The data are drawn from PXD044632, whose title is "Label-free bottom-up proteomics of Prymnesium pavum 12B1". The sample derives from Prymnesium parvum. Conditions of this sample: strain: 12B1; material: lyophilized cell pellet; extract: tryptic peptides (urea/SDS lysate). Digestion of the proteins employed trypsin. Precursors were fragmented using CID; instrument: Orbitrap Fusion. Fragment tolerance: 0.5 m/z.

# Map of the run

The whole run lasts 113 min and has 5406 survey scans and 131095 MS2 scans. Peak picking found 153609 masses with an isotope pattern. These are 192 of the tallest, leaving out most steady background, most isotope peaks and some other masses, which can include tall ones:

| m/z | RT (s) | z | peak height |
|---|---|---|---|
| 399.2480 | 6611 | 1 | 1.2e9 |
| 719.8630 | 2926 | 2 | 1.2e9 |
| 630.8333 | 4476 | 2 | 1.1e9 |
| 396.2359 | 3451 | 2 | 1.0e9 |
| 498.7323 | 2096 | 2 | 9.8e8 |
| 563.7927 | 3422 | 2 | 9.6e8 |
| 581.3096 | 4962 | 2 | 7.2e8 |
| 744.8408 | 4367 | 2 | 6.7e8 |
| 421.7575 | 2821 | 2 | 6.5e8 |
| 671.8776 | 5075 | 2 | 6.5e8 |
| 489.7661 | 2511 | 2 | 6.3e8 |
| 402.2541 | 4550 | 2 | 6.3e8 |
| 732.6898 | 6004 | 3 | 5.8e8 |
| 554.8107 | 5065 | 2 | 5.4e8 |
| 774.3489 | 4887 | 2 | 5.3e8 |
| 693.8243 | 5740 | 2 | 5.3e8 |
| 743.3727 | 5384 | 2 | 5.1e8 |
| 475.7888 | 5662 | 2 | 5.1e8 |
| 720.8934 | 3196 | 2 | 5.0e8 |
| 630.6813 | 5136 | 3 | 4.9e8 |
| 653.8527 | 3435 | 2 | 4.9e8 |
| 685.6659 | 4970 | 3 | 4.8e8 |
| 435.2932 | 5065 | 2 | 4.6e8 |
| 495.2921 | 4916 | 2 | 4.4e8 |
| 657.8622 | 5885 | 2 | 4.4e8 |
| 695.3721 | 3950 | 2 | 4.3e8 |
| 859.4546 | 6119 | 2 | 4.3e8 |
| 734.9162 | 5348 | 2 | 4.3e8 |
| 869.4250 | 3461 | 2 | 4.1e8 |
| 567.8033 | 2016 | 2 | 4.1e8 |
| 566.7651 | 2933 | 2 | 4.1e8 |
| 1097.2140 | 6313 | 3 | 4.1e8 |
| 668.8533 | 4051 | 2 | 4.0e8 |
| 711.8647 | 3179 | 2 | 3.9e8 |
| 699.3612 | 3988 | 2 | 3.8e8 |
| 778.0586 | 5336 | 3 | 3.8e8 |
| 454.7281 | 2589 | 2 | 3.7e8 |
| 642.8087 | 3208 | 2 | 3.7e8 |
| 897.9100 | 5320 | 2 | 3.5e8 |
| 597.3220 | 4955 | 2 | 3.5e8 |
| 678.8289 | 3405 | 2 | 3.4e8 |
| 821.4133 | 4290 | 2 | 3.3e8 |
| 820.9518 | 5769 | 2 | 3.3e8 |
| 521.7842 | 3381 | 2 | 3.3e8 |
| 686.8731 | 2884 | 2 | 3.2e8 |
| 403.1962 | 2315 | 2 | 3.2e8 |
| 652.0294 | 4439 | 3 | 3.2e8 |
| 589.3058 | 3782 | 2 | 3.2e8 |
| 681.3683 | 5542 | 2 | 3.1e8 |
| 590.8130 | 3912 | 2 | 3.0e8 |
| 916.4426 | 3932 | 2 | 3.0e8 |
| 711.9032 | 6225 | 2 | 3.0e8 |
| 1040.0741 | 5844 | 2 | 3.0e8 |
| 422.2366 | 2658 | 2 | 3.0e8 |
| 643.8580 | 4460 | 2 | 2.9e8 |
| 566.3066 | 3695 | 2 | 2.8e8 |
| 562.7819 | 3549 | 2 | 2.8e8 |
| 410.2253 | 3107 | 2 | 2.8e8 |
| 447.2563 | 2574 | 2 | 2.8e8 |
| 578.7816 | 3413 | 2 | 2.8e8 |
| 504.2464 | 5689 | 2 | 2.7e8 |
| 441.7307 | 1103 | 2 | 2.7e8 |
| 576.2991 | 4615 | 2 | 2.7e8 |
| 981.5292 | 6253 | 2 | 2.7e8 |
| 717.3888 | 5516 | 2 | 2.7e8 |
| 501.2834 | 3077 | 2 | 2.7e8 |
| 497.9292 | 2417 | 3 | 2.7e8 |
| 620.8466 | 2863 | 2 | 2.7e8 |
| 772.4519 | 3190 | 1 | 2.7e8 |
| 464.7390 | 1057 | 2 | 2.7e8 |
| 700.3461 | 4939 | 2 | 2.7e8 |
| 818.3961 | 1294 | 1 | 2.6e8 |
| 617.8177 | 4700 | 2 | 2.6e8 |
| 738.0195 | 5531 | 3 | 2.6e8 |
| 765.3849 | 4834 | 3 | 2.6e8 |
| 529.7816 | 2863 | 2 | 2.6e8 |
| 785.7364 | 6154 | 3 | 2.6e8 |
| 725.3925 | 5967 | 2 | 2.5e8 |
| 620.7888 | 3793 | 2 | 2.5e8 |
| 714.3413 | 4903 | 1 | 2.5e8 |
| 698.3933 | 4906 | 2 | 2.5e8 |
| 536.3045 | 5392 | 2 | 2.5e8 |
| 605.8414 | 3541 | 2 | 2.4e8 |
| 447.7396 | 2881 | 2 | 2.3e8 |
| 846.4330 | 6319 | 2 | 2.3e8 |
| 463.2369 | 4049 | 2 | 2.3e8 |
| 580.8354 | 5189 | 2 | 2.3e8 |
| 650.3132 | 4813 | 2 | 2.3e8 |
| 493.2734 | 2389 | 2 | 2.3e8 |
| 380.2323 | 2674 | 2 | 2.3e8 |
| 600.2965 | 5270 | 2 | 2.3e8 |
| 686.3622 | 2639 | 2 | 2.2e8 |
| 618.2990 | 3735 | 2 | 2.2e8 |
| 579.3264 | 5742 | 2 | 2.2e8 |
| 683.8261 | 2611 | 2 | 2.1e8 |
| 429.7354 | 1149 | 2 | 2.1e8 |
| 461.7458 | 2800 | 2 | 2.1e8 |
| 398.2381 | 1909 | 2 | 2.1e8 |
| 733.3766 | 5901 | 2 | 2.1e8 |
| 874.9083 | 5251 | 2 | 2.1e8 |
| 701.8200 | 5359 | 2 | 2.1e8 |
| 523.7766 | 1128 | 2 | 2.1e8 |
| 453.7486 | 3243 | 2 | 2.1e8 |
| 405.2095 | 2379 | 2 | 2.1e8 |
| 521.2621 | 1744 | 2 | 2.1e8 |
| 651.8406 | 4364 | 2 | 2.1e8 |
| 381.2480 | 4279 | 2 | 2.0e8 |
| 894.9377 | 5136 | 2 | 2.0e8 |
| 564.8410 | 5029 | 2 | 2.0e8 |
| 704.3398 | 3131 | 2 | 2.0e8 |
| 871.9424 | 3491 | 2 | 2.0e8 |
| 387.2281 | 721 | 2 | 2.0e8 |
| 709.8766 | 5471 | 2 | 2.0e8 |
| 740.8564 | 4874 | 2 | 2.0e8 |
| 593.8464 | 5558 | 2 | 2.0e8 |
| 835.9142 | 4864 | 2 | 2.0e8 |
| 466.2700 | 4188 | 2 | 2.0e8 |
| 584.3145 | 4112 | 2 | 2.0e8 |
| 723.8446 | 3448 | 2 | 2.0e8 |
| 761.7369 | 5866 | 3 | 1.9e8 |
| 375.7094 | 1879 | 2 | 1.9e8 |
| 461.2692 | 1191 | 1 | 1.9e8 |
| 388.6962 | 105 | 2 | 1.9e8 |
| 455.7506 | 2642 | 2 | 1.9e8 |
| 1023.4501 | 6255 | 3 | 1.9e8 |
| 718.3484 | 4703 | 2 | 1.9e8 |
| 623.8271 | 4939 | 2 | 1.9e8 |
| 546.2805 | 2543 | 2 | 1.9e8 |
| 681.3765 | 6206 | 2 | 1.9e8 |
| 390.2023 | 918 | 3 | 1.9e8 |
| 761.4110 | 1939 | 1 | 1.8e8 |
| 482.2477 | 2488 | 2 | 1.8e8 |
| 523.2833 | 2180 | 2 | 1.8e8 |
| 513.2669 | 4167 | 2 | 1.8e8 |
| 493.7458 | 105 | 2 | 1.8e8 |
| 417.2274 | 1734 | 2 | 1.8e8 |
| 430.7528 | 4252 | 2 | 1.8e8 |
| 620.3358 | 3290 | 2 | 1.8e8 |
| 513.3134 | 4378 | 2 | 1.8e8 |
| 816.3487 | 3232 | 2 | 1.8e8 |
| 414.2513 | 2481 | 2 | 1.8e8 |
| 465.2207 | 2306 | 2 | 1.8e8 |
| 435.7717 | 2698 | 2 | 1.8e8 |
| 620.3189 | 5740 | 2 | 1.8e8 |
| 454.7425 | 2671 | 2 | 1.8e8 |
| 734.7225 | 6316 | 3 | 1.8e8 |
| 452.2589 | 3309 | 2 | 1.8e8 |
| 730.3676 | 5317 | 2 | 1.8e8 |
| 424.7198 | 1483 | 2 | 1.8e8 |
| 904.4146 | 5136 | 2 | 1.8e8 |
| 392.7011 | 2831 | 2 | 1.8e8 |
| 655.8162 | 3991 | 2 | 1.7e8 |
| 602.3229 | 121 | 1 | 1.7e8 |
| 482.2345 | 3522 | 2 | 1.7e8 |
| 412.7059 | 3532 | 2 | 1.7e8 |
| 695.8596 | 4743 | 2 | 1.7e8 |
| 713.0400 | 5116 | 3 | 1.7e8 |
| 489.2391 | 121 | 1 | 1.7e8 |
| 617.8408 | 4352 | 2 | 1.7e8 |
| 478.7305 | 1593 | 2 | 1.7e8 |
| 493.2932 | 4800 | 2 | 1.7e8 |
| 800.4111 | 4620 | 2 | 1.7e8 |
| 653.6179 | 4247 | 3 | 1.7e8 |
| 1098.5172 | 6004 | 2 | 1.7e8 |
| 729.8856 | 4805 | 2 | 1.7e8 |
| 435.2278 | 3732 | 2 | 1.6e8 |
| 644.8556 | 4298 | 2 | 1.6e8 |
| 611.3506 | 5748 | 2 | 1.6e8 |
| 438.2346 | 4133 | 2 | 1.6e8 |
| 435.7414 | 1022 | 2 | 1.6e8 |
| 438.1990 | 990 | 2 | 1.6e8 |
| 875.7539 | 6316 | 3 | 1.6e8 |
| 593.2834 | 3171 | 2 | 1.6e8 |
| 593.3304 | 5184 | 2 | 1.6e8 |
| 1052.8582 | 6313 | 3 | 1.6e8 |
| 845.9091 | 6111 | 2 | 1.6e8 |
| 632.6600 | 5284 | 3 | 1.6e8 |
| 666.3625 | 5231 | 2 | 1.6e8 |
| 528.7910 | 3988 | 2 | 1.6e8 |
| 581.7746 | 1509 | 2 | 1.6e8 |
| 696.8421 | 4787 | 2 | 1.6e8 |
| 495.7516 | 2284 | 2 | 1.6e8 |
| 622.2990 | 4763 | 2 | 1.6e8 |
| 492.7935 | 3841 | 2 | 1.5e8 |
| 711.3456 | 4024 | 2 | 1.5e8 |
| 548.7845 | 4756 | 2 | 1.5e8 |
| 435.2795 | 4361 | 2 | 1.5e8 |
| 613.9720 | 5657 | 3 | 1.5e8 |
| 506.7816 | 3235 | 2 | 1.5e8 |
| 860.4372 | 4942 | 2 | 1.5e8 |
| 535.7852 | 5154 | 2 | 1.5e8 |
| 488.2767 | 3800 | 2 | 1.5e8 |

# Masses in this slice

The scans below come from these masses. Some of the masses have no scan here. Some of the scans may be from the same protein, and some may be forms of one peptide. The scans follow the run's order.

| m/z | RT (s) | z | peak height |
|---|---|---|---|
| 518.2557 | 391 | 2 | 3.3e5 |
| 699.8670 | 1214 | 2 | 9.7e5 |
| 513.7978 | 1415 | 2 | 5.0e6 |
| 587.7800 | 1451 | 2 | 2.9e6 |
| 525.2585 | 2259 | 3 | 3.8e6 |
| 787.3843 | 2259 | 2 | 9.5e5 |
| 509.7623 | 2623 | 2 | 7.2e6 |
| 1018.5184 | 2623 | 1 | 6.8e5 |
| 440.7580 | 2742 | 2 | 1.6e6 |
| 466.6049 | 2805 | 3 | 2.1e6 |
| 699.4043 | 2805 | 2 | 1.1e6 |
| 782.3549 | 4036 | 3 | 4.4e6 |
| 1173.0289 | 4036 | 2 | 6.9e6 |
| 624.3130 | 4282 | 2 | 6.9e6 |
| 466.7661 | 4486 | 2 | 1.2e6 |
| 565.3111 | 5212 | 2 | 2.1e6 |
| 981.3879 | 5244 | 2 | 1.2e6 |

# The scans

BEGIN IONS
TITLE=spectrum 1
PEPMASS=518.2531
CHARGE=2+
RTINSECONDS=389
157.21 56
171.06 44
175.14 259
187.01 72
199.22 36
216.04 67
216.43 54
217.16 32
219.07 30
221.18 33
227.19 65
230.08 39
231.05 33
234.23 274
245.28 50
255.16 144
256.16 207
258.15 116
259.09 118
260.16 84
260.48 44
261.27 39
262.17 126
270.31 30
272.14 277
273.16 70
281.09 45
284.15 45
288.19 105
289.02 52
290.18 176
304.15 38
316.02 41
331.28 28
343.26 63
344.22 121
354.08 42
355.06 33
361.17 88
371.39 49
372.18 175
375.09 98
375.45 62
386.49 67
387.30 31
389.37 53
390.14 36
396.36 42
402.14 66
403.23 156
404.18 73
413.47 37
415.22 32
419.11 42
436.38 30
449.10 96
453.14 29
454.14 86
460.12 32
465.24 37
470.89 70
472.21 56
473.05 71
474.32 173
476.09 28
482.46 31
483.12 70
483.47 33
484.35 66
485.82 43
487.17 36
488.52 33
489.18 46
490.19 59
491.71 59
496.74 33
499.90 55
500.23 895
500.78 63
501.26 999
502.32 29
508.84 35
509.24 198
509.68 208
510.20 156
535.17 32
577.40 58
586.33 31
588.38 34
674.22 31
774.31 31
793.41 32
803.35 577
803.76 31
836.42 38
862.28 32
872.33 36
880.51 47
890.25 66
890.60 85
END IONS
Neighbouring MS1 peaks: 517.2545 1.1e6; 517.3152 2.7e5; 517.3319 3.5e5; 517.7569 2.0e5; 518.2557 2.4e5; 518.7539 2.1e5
Labelled peaks: no assignments
Ranked matches: no reliable match

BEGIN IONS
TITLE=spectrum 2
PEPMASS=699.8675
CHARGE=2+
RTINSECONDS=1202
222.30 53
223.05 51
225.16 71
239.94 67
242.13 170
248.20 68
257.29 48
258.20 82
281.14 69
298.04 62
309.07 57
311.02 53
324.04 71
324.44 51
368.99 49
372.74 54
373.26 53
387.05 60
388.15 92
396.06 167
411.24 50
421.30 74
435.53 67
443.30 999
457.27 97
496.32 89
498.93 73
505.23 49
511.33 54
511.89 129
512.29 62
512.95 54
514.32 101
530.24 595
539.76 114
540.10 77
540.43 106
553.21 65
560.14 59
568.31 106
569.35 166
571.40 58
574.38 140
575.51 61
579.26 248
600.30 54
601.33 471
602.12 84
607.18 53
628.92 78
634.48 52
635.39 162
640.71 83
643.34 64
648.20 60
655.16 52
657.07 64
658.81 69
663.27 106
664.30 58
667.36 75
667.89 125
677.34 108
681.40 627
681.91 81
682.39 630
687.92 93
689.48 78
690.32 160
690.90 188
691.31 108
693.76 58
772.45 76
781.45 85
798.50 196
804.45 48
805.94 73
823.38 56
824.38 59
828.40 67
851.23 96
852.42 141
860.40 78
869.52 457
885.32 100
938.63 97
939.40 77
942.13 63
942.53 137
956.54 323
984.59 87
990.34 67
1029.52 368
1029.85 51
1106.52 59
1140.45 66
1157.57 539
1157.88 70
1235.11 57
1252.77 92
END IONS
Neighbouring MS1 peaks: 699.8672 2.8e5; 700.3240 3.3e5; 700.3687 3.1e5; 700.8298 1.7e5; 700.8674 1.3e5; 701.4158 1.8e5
Labelled peaks: y(4)+ = 443.30; y(5)+ = 530.24; y(6)+ = 601.33; y(8)+ = 828.40; y(10)+ = 942.53; y(11)+ = 1029.52; y(12)+ = 1157.57; y(12)++ = 579.26; y(13)++ = 643.34; b(2)+ = 242.13; b(4)+ = 457.27; b(5)+ = 514.32; b(6)+ = 571.40; b(8)+ = 798.50; b(9)+ = 869.52; b(10)+ = 956.54; b(13)+ = 1252.77; y(2)-NH3+ = 258.20; y(5)-H2O+ = 512.29; b(2)-NH3+ = 225.16; b(5)-H2O+ = 496.32; b(6)-H2O+ = 553.21; b(7)-H2O+ = 681.40; b(8)-NH3+ = 781.45; b(9)-NH3+ = 852.42; b(12)-H2O+ = 1106.52; b(7)-NH3+ or y(7)-H2O+ = 682.39; precursor-H2O++ = 690.90
Ranked matches:
1. IQQSGGQVASPAQK, 0.99

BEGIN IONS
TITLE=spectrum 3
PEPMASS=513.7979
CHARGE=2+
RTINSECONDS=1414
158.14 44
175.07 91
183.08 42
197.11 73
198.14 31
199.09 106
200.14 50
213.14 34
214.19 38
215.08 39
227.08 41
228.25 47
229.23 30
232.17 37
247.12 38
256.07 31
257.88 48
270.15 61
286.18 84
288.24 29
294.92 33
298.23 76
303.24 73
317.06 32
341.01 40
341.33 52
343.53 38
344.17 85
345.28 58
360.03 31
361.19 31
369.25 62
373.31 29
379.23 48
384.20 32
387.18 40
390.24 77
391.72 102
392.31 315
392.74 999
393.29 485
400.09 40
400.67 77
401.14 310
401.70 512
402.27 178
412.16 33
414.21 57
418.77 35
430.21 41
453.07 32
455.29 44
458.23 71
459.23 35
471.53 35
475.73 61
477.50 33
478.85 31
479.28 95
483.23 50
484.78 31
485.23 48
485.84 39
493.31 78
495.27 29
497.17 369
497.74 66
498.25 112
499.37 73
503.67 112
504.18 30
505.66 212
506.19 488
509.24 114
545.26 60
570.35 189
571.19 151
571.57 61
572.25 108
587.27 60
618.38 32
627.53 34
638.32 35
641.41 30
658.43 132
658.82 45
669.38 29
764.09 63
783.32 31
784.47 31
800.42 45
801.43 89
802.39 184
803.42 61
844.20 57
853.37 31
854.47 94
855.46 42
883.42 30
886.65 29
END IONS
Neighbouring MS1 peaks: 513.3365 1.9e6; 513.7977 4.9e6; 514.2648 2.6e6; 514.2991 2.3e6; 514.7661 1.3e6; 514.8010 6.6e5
Labelled peaks: no assignments
Ranked matches: no reliable match

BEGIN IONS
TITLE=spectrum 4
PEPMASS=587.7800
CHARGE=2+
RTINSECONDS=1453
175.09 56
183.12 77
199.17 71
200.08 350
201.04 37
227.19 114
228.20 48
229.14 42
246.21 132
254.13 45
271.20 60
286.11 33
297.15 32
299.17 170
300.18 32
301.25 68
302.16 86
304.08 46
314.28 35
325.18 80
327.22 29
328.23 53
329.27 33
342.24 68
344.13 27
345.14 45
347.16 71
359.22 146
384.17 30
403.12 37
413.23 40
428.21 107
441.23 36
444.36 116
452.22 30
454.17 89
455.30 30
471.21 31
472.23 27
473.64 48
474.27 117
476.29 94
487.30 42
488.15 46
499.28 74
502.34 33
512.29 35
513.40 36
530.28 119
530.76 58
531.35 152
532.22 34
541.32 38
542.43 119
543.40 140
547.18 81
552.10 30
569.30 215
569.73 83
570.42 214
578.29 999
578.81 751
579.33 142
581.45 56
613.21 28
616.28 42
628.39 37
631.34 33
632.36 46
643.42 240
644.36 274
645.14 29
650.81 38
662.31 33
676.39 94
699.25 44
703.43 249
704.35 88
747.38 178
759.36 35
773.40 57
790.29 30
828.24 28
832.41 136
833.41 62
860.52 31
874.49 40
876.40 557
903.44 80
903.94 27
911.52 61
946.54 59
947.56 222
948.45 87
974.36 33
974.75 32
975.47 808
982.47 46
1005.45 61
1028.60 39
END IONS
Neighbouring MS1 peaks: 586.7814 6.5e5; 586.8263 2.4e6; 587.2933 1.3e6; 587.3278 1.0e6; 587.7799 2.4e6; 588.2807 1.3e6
Labelled peaks: y(3)+ = 347.16; y(4)+ = 476.29; y(5)+ = 547.18; y(6)+ = 676.39; y(7)+ = 747.38; y(8)+ = 876.40; y(9)+ = 975.47; b(2)+ = 200.08; b(3)+ = 299.17; b(4)+ = 428.21; b(5)+ = 499.28; b(6)+ = 628.39; b(7)+ = 699.25; b(10)+ = 1028.60; y(5)-NH3+ = 530.28; y(10)-H2O++ = 543.40; b(2)-NH3+ = 183.12; a(3)+ = 271.20; precursor-H2O++ = 578.29
Ranked matches:
1. AQVEAEAEEAK, 0.99

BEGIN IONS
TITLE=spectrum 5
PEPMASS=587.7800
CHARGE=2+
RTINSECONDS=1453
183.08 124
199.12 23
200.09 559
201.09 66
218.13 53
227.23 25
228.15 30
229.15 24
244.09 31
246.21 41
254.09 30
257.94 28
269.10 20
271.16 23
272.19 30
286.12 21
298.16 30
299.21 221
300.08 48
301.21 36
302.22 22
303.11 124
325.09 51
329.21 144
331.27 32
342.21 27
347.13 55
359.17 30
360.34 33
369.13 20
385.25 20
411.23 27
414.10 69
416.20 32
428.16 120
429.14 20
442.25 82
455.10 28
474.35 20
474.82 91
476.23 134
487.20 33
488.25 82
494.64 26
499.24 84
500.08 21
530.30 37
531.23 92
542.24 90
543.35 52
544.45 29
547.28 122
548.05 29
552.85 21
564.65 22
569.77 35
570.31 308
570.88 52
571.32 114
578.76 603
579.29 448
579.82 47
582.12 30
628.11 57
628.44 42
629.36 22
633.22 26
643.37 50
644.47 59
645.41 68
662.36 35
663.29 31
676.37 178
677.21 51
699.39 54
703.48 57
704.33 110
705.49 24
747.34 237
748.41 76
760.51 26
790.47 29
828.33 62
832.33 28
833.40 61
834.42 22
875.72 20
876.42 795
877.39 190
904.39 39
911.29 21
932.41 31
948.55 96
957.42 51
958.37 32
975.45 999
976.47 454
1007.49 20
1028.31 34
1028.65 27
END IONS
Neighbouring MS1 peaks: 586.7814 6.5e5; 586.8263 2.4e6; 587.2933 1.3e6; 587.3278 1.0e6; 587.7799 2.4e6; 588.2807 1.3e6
The same precursor as scan 4 and at about the same time. The peaks in common include that scan's b(7)+, y(3)+, y(4)+, y(5)+, y(6)+, y(7)+, y(8)+ and y(9)+.
Labelled peaks: y(2)+ = 218.13; y(3)+ = 347.13; y(4)+ = 476.23; y(5)+ = 547.28; y(6)+ = 676.37; y(7)+ = 747.34; y(8)+ = 876.42; y(9)+ = 975.45; y(9)++ = 488.25; b(2)+ = 200.09; b(3)+ = 299.21; b(4)+ = 428.16; b(5)+ = 499.24; b(7)+ = 699.39; b(8)+ = 828.33; y(3)-H2O+ = 329.21; b(2)-NH3+ = 183.08; b(4)-NH3+ = 411.23; a(3)+ = 271.16; precursor-H2O++ = 578.76; b(4)+ M+1 = 429.14; b(5)+ M+1 = 500.08; y(6)+ M+1 = 677.21; y(7)+ M+1 = 748.41; y(8)+ M+1 = 877.39; y(9)+ M+1 = 976.47
Ranked matches:
1. AQVEAEAEEAK, 0.99

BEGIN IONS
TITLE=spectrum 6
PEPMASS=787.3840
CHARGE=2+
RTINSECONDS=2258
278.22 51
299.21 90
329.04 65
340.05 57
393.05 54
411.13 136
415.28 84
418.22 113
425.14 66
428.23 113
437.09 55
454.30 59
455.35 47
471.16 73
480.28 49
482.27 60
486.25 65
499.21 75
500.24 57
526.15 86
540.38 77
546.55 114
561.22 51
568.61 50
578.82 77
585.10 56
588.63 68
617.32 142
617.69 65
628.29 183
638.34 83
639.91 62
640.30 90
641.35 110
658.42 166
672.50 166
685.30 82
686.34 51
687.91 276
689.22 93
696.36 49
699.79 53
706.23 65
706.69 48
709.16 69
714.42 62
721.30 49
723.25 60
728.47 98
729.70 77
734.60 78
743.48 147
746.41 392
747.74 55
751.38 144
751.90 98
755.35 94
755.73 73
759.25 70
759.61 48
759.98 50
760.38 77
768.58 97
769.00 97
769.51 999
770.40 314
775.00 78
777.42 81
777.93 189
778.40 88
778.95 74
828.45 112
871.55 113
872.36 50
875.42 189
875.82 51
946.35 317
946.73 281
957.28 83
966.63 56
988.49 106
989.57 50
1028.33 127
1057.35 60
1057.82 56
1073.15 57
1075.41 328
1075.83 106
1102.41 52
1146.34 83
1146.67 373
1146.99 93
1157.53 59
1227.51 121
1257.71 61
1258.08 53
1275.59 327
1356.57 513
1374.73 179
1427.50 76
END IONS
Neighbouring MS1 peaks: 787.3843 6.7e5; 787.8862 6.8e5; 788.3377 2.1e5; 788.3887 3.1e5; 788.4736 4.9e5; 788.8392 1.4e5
Against scan 4, this peptide measures about 399.21 Da heavier. Recurring here: scan 4's b(3)+, b(4)+, b(5)+, b(6)+ and b(10)+. Moved by the same mass: scan 4's y(3)+ to 746.41 (y(7)+ here), y(4)+ to 875.42 (y(8)+ here), y(5)+ to 946.35 (y(9)+ here), y(6)+ to 1075.41 (y(10)+ here), y(7)+ to 1146.67 (y(11)+ here).
Labelled peaks: y(4)+ = 418.22; y(5)+ = 546.55; y(6)+ = 617.32; y(7)+ = 746.41; y(8)+ = 875.42; y(9)+ = 946.35; y(10)+ = 1075.41; y(11)+ = 1146.67; y(12)+ = 1275.59; y(12)++ = 638.34; y(13)+ = 1374.73; y(13)++ = 687.91; y(14)++ = 751.90; b(3)+ = 299.21; b(4)+ = 428.23; b(5)+ = 499.21; b(6)+ = 628.29; b(8)+ = 828.45; b(9)+ = 957.28; b(10)+ = 1028.33; b(12)+ = 1227.51; b(13)+ = 1356.57; b(14)+ = 1427.50; y(7)-H2O+ = 728.47; y(12)-H2O+ = 1257.71; b(4)-NH3+ = 411.13; b(5)-NH3+ = 482.27; a(5)+ = 471.16; precursor-H2O++ = 778.40
Ranked matches:
1. AQVEAEAEEAKAEAK, 0.99

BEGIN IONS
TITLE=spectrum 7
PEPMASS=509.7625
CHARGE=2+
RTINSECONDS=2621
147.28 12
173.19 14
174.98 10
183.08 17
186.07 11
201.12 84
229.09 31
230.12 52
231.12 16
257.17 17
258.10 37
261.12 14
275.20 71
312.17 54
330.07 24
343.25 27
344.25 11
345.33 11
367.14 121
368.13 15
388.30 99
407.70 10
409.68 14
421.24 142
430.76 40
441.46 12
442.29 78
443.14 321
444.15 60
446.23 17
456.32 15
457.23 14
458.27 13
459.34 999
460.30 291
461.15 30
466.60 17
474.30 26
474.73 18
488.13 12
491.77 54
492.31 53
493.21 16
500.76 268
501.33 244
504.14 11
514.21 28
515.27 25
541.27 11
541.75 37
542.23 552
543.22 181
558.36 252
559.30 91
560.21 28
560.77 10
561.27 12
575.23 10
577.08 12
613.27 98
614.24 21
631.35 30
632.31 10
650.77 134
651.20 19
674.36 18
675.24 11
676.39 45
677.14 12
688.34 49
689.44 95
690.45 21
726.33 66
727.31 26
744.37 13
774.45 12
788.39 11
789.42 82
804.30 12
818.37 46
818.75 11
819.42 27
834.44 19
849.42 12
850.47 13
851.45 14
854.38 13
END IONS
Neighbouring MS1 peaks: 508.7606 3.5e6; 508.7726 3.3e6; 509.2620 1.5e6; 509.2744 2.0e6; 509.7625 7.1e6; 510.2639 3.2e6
Labelled peaks: y(2)+ = 275.20; y(3)+ = 388.30; y(4)+ = 459.34; y(5)+ = 558.36; y(6)+ = 689.44; b(2)+ = 201.12; b(3)+ = 330.07; b(4)+ = 461.15; b(6)+ = 631.35; y(2)-NH3+ = 258.10; y(4)-NH3+ = 442.29; b(3)-H2O+ = 312.17; b(4)-H2O+ = 443.14; b(5)-H2O+ = 542.23; b(6)-H2O+ = 613.27; b(7)-H2O+ = 726.33; precursor-H2O++ = 500.76; b(4)-H2O+ M+1 = 444.15; y(4)+ M+1 = 460.30; b(5)-H2O+ M+1 = 543.22; y(5)+ M+1 = 559.30; b(6)-H2O+ M+1 = 614.24; b(6)+ M+1 = 632.31; y(6)+ M+1 = 690.45; b(7)-H2O+ M+1 = 727.31
Ranked matches:
1. EAEMVALQK, 0.99

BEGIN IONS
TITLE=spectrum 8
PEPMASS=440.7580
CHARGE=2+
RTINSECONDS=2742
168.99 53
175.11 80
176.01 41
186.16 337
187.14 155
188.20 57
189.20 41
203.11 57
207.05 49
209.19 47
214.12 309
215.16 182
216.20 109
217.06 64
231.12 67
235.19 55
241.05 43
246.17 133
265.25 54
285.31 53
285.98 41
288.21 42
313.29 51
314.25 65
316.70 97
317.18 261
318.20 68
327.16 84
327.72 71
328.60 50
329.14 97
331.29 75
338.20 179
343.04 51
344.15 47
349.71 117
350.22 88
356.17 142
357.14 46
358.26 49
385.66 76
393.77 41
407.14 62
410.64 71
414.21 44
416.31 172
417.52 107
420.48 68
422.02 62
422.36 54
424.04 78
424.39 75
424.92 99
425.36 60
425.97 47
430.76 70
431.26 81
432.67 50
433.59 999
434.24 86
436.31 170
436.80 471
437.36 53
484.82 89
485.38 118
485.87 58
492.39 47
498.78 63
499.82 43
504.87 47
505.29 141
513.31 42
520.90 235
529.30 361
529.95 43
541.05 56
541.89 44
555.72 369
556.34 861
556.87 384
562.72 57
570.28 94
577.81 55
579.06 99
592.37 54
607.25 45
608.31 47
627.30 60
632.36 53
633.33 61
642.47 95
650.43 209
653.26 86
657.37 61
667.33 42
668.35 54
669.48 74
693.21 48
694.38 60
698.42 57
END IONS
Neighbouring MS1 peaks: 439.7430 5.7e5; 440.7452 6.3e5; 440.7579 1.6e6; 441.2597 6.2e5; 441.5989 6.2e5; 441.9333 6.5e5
Labelled peaks: no assignments
Ranked matches: unknown

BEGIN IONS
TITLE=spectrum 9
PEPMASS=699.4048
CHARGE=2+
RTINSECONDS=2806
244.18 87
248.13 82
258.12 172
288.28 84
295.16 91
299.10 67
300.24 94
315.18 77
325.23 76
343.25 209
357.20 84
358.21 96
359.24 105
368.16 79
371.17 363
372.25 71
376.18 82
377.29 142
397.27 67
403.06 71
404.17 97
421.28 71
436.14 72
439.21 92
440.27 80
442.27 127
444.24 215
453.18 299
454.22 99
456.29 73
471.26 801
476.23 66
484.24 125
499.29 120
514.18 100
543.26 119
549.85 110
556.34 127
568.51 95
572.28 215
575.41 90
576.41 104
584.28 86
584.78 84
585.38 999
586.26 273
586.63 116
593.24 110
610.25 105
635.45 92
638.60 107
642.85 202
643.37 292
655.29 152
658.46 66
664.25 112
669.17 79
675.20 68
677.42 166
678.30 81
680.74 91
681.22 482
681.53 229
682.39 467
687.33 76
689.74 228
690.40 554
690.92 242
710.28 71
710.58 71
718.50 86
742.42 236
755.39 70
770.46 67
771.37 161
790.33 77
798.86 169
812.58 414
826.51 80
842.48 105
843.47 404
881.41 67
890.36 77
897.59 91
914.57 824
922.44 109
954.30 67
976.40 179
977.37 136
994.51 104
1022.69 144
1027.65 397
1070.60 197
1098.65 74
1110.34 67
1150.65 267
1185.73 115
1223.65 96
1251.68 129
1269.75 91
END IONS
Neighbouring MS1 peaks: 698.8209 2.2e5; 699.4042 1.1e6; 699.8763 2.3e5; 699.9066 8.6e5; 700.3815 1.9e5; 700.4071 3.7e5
Labelled peaks: y(2)+ = 248.13; y(3)+ = 376.18; y(6)+ = 742.42; y(7)+ = 843.47; y(8)+ = 914.57; y(9)+ = 1027.65; y(10)+ = 1098.65; y(10)++ = 549.85; y(11)++ = 585.38; y(12)++ = 642.85; b(3)+ = 300.24; b(4)+ = 371.17; b(5)+ = 484.24; b(8)+ = 812.58; b(10)+ = 1022.69; b(11)+ = 1150.65; b(12)+ = 1251.68; y(3)-H2O+ = 358.21; y(4)-H2O+ = 471.26; y(7)-NH3+ = 826.51; a(4)+ = 343.25; a(5)+ = 456.29; a(9)+ = 881.41; precursor-H2O++ = 690.40; b(4)+ M+1 = 372.25
Ranked matches:
1. IDAAIATRPIQTK, 0.99

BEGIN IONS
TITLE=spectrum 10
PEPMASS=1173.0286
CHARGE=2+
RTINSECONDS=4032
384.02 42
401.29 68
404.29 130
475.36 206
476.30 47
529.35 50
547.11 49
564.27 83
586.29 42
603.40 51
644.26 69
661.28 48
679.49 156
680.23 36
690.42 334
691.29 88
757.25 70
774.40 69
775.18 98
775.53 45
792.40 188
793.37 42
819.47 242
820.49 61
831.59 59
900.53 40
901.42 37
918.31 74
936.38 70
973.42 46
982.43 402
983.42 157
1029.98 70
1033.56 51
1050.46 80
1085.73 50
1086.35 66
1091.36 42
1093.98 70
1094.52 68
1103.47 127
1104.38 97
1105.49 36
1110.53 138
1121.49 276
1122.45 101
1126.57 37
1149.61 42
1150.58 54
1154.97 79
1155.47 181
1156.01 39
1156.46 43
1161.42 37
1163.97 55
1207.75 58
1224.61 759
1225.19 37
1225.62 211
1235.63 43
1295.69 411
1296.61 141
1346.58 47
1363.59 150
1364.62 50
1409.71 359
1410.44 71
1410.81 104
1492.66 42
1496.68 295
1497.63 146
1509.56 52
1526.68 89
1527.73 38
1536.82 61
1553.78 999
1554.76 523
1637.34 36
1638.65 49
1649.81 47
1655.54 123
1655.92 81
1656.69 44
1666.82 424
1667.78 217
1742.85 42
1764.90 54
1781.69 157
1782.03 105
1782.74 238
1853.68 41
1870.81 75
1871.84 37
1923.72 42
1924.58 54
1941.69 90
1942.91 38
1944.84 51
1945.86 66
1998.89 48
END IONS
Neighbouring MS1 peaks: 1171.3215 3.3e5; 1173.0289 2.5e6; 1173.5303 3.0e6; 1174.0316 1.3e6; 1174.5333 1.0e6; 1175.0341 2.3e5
Labelled peaks: y(4)+ = 404.29; y(5)+ = 475.36; y(6)+ = 603.40; y(7)+ = 690.42; y(8)+ = 819.47; y(9)+ = 982.43; y(10)+ = 1110.53; y(12)+ = 1224.61; y(13)+ = 1295.69; y(14)+ = 1409.71; y(15)+ = 1496.68; y(16)+ = 1553.78; y(17)+ = 1666.82; y(18)+ = 1781.69; y(19)+ = 1944.84; y(20)++ = 1029.98; b(5)+ = 401.29; b(6)+ = 564.27; b(7)+ = 679.49; b(8)+ = 792.40; b(10)+ = 936.38; b(11)+ = 1050.46; b(12)+ = 1121.49; b(14)+ = 1235.63; b(15)+ = 1363.59; b(16)+ = 1526.68; b(17)+ = 1655.92; b(18)+ = 1742.85; b(19)+ = 1870.81; b(21)+ = 1998.89; y(6)-NH3+ = 586.29; y(11)-H2O+ = 1149.61; y(16)-NH3+ = 1536.82; y(17)-NH3+ = 1649.81; y(18)-NH3+ = 1764.90; b(7)-H2O+ = 661.28; b(8)-H2O+ = 774.40; b(11)-NH3+ = 1033.56; b(12)-H2O+ = 1103.47; b(13)-NH3+ = 1161.42; b(15)-NH3+ = 1346.58; b(17)-NH3+ = 1638.65; y(5)+ M+1 = 476.30; y(7)+ M+1 = 691.29; b(8)+ M+1 = 793.37; y(8)+ M+1 = 820.49; y(9)+ M+1 = 983.42; b(12)-H2O+ M+1 = 1104.38; b(12)+ M+1 = 1122.45; y(13)+ M+1 = 1296.61; b(15)+ M+1 = 1364.62; y(15)+ M+1 = 1497.63; b(16)+ M+1 = 1527.73; y(16)+ M+1 = 1554.76; y(17)+ M+1 = 1667.78; b(19)+ M+1 = 1871.84; y(19)+ M+1 = 1945.86
Ranked matches:
1. ASGANYDLGSNAGGQYESQAGSIK, 0.99

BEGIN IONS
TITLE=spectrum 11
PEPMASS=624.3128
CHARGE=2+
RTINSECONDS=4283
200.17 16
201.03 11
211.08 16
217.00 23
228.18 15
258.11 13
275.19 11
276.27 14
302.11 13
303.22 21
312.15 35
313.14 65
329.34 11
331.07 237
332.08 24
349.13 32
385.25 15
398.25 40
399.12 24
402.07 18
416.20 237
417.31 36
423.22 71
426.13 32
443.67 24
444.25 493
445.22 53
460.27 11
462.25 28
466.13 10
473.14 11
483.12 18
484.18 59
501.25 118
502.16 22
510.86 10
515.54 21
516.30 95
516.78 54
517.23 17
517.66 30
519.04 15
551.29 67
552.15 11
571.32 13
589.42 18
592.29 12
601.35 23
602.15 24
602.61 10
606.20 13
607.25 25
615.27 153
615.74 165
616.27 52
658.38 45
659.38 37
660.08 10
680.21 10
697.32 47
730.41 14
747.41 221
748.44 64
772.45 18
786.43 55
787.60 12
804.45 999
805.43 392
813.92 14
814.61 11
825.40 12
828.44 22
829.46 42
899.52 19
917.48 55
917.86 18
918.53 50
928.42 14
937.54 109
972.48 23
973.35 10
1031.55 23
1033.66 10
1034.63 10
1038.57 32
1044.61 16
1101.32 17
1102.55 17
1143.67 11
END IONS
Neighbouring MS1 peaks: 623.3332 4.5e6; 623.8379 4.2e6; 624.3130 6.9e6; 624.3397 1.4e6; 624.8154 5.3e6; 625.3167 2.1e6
Labelled peaks: y(3)+ = 423.22; y(4)+ = 551.29; y(6)+ = 747.41; y(7)+ = 804.45; y(8)+ = 917.48; y(9)+ = 1031.55; y(9)++ = 516.30; b(2)+ = 217.00; b(3)+ = 331.07; b(4)+ = 444.25; b(5)+ = 501.25; b(7)+ = 697.32; b(9)+ = 972.48; y(7)-H2O+ = 786.43; b(3)-H2O+ = 313.14; b(4)-H2O+ = 426.13; b(5)-NH3+ = 484.18; a(3)+ = 303.22; a(4)+ = 416.20; precursor-H2O++ = 615.27; b(4)+ M+1 = 445.22; b(5)+ M+1 = 502.16; y(4)+ M+1 = 552.15; y(6)+ M+1 = 748.44; y(7)-H2O+ M+1 = 787.60; y(7)+ M+1 = 805.43; b(9)+ M+1 = 973.35
Ranked matches:
1. DTNIGPVQFEK, 0.99

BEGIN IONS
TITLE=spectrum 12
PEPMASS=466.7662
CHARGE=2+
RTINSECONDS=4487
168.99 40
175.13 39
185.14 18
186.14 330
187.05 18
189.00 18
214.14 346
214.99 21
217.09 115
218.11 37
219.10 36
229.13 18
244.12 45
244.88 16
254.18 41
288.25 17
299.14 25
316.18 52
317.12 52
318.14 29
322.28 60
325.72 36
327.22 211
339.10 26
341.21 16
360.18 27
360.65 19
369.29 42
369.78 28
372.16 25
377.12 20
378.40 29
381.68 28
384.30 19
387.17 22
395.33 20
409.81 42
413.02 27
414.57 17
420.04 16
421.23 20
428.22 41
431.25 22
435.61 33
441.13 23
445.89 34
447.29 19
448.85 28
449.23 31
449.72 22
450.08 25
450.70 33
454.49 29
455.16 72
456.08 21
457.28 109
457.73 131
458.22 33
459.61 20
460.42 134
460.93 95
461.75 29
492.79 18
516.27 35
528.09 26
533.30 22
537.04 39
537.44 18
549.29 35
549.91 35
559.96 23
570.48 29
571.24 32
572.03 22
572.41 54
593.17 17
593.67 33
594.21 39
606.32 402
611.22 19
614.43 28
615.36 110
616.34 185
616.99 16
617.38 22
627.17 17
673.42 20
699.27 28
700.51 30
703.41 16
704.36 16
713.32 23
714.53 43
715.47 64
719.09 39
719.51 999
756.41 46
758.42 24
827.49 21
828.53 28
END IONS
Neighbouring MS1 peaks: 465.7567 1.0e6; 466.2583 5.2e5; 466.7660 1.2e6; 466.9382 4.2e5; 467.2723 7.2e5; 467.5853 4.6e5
Labelled peaks: y(1)+ = 175.13; y(2)+ = 322.28; y(4)+ = 549.29; y(5)+ = 606.32; y(6)+ = 719.51; b(2)+ = 214.14; b(3)+ = 327.22; b(7)+ = 758.42; a(2)+ = 186.14; precursor-H2O++ = 457.73
Ranked matches:
1. NVLGQVFR, 0.99

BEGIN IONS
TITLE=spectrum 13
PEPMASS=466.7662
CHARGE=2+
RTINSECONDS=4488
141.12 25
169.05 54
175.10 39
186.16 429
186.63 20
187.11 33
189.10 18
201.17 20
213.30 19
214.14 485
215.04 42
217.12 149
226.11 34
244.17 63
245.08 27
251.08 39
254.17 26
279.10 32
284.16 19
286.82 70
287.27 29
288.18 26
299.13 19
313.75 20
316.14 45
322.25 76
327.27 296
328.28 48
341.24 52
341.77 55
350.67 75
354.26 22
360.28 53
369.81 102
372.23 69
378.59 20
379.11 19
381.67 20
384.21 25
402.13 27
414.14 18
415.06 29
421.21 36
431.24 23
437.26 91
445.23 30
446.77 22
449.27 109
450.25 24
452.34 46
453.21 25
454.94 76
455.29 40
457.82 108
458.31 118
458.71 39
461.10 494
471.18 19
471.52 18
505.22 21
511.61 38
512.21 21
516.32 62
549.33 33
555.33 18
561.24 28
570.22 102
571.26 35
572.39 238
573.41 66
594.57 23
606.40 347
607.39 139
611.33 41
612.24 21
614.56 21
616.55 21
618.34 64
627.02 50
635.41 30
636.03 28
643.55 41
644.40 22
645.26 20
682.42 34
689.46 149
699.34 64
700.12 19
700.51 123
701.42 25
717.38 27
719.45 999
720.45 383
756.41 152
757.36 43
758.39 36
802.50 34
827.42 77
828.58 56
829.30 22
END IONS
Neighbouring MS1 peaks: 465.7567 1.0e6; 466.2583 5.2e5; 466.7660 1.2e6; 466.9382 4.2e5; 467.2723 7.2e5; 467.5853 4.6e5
The same precursor as scan 12 and at about the same time. The peaks in common include scan 12's b(2)+, b(3)+, y(1)+, y(2)+, y(4)+, y(5)+ and y(6)+.
Labelled peaks: y(1)+ = 175.10; y(2)+ = 322.25; y(4)+ = 549.33; y(5)+ = 606.40; y(6)+ = 719.45; b(2)+ = 214.14; b(3)+ = 327.27; b(4)+ = 384.21; b(6)+ = 611.33; a(2)+ = 186.16; precursor-H2O++ = 457.82; y(5)+ M+1 = 607.39; b(6)+ M+1 = 612.24; y(6)+ M+1 = 720.45
Ranked matches:
1. NVLGQVFR, 0.98

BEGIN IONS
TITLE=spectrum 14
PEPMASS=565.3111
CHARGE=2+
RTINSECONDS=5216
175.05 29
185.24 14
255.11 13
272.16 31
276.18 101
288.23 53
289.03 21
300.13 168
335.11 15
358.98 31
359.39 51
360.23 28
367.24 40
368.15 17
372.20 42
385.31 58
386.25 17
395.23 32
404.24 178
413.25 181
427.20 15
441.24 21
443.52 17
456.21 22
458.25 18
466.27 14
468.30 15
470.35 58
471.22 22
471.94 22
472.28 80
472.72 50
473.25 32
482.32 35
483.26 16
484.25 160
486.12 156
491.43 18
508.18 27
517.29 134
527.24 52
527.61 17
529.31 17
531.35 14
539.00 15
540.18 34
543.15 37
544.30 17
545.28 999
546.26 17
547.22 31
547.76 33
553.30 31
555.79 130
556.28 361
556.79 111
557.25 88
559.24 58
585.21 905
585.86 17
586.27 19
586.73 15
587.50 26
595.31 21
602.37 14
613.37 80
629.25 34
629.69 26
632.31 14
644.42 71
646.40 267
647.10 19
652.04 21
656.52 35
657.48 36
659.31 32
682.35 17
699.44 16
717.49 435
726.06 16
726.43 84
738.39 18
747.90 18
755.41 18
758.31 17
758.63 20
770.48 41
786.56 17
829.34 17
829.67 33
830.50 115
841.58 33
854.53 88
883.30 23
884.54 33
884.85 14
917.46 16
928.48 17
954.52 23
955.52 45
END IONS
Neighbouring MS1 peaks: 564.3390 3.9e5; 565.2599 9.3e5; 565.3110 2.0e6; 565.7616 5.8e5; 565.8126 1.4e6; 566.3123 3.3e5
Labelled peaks: y(1)+ = 175.05; y(2)+ = 276.18; y(3)+ = 404.24; y(4)+ = 517.29; y(5)+ = 646.40; y(6)+ = 717.49; y(7)+ = 830.50; y(8)++ = 472.28; b(3)+ = 300.13; b(4)+ = 413.25; b(5)+ = 484.25; b(6)+ = 613.37; b(7)+ = 726.43; b(8)+ = 854.53; b(9)+ = 955.52; b(4)-H2O+ = 395.23; b(6)-H2O+ = 595.31; a(3)+ = 272.16; a(4)+ = 385.31; precursor-H2O++ = 556.28
Ranked matches:
1. ADLLAELQTR, 0.99

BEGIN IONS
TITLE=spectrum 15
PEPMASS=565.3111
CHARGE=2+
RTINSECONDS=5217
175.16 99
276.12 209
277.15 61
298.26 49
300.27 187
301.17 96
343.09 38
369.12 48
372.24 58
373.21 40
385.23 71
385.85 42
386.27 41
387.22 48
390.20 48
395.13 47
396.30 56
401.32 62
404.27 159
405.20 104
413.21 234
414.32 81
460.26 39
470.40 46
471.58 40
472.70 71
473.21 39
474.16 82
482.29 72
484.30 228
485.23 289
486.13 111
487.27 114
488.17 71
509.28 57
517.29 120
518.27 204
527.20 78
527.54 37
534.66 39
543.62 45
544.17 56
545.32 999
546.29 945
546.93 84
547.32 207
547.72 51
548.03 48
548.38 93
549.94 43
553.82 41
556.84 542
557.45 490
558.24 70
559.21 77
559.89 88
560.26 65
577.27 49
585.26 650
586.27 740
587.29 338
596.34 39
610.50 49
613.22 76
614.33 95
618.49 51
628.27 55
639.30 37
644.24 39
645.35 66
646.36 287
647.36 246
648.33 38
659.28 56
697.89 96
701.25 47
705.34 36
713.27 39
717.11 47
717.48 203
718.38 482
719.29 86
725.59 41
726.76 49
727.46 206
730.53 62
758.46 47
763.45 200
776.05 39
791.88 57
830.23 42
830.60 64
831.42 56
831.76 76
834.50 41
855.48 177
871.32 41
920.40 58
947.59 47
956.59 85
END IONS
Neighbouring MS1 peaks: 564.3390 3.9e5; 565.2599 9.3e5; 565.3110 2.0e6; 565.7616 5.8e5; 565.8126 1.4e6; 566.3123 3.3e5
The same precursor as scan 14 and at about the same time. Recurring here: scan 14's b(4)+, b(5)+, y(1)+, y(2)+, y(3)+, y(4)+, y(5)+ and y(6)+.
Labelled peaks: y(1)+ = 175.16; y(2)+ = 276.12; y(3)+ = 404.27; y(4)+ = 517.29; y(5)+ = 646.36; y(6)+ = 717.48; b(3)+ = 300.27; b(4)+ = 413.21; b(5)+ = 484.30; y(3)-NH3+ = 387.22; a(4)+ = 385.23; b(4)+ M+1 = 414.32
Ranked matches:
1. ADLLAELQTR, 0.99

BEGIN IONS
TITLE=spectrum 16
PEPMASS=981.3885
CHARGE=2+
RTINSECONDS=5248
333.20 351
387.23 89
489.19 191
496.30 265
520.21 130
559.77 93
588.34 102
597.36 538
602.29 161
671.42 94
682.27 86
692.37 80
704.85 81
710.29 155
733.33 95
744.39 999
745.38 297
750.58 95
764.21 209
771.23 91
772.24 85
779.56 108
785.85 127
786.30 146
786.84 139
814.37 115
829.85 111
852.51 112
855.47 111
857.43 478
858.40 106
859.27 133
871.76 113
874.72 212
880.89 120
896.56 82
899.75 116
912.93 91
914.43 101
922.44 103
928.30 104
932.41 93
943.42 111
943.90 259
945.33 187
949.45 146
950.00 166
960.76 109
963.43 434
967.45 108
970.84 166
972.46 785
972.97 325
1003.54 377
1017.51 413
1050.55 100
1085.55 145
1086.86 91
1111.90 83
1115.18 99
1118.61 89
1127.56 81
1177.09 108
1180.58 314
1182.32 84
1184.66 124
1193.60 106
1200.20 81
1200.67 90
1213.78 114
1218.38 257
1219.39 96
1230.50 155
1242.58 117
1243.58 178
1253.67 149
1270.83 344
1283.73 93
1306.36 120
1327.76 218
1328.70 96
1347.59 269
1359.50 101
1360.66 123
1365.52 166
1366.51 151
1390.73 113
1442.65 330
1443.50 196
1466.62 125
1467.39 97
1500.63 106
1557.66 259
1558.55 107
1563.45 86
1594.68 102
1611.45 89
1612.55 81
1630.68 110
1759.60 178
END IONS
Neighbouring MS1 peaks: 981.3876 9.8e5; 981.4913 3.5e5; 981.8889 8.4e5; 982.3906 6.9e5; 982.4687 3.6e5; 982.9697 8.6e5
Labelled peaks: y(3)+ = 333.20; y(4)+ = 496.30; y(5)+ = 597.36; y(6)+ = 744.39; y(7)+ = 857.43; y(8)+ = 1017.51; y(9)+ = 1180.58; y(10)+ = 1327.76; y(11)+ = 1442.65; y(12)+ = 1557.66; y(12)++ = 779.56; y(13)++ = 829.85; b(5)+ = 520.21; b(8)+ = 945.33; b(10)+ = 1218.38; b(11)+ = 1365.52; b(12)+ = 1466.62; b(4)-H2O+ = 387.23; b(7)-H2O+ = 764.21; b(11)-H2O+ = 1347.59; precursor-H2O++ = 972.46; y(6)+ M+1 = 745.38; y(7)+ M+1 = 858.40; b(10)+ M+1 = 1219.39; y(10)+ M+1 = 1328.70; b(11)+ M+1 = 1366.51; y(11)+ M+1 = 1443.50; y(12)+ M+1 = 1558.55
Ranked matches:
1. SDTTDDM[+15.9949]YC[+57.0215]IFTYEGK, 0.99

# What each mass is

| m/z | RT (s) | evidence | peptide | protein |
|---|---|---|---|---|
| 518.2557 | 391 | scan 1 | no label | - |
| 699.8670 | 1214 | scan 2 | IQQSGGQVASPAQK | EF-hand domain-containing protein (A0AB34IRC2) |
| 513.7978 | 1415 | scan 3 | no label | - |
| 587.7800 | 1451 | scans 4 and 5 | AQVEAEAEEAK | ADF-H domain-containing protein (A0AB34IB35) |
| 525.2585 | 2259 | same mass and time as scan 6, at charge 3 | AQVEAEAEEAKAEAK | ADF-H domain-containing protein (A0AB34IB35) |
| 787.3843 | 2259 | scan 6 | AQVEAEAEEAKAEAK | ADF-H domain-containing protein (A0AB34IB35) |
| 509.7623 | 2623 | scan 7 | EAEMVALQK | ADF-H domain-containing protein (A0AB34IB35) |
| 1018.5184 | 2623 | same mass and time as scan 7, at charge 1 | EAEMVALQK | ADF-H domain-containing protein (A0AB34IB35) |
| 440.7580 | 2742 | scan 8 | no label | - |
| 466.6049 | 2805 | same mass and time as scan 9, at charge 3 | IDAAIATRPIQTK | VTT domain-containing protein (A0AB34JKC0) |
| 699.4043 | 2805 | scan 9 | IDAAIATRPIQTK | VTT domain-containing protein (A0AB34JKC0) |
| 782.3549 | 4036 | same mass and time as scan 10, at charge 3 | ASGANYDLGSNAGGQYESQAGSIK | ADF-H domain-containing protein (A0AB34IB35) |
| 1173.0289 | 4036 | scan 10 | ASGANYDLGSNAGGQYESQAGSIK | ADF-H domain-containing protein (A0AB34IB35) |
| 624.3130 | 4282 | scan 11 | DTNIGPVQFEK | ADF-H domain-containing protein (A0AB34IB35) |
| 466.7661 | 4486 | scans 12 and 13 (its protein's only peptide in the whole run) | NVLGQVFR | Plus3 domain-containing protein (A0AB34IT37) (rests on one peptide) |
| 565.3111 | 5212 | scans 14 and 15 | ADLLAELQTR | CWF21 domain-containing protein (A0AB34JK63) |
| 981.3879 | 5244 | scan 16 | SDTTDDM[+15.9949]YC[+57.0215]IFTYEGK | ADF-H domain-containing protein (A0AB34IB35) |

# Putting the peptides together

- Scans 4, 5, 6, 7, 10, 11 and 16: 6 peptides of ADF-H domain-containing protein (AB1Y20_016788, A0AB34IB35). These scans cover residues 61-76, 177-200, 213-223, 267-275 and 298-312 of its 372 residues.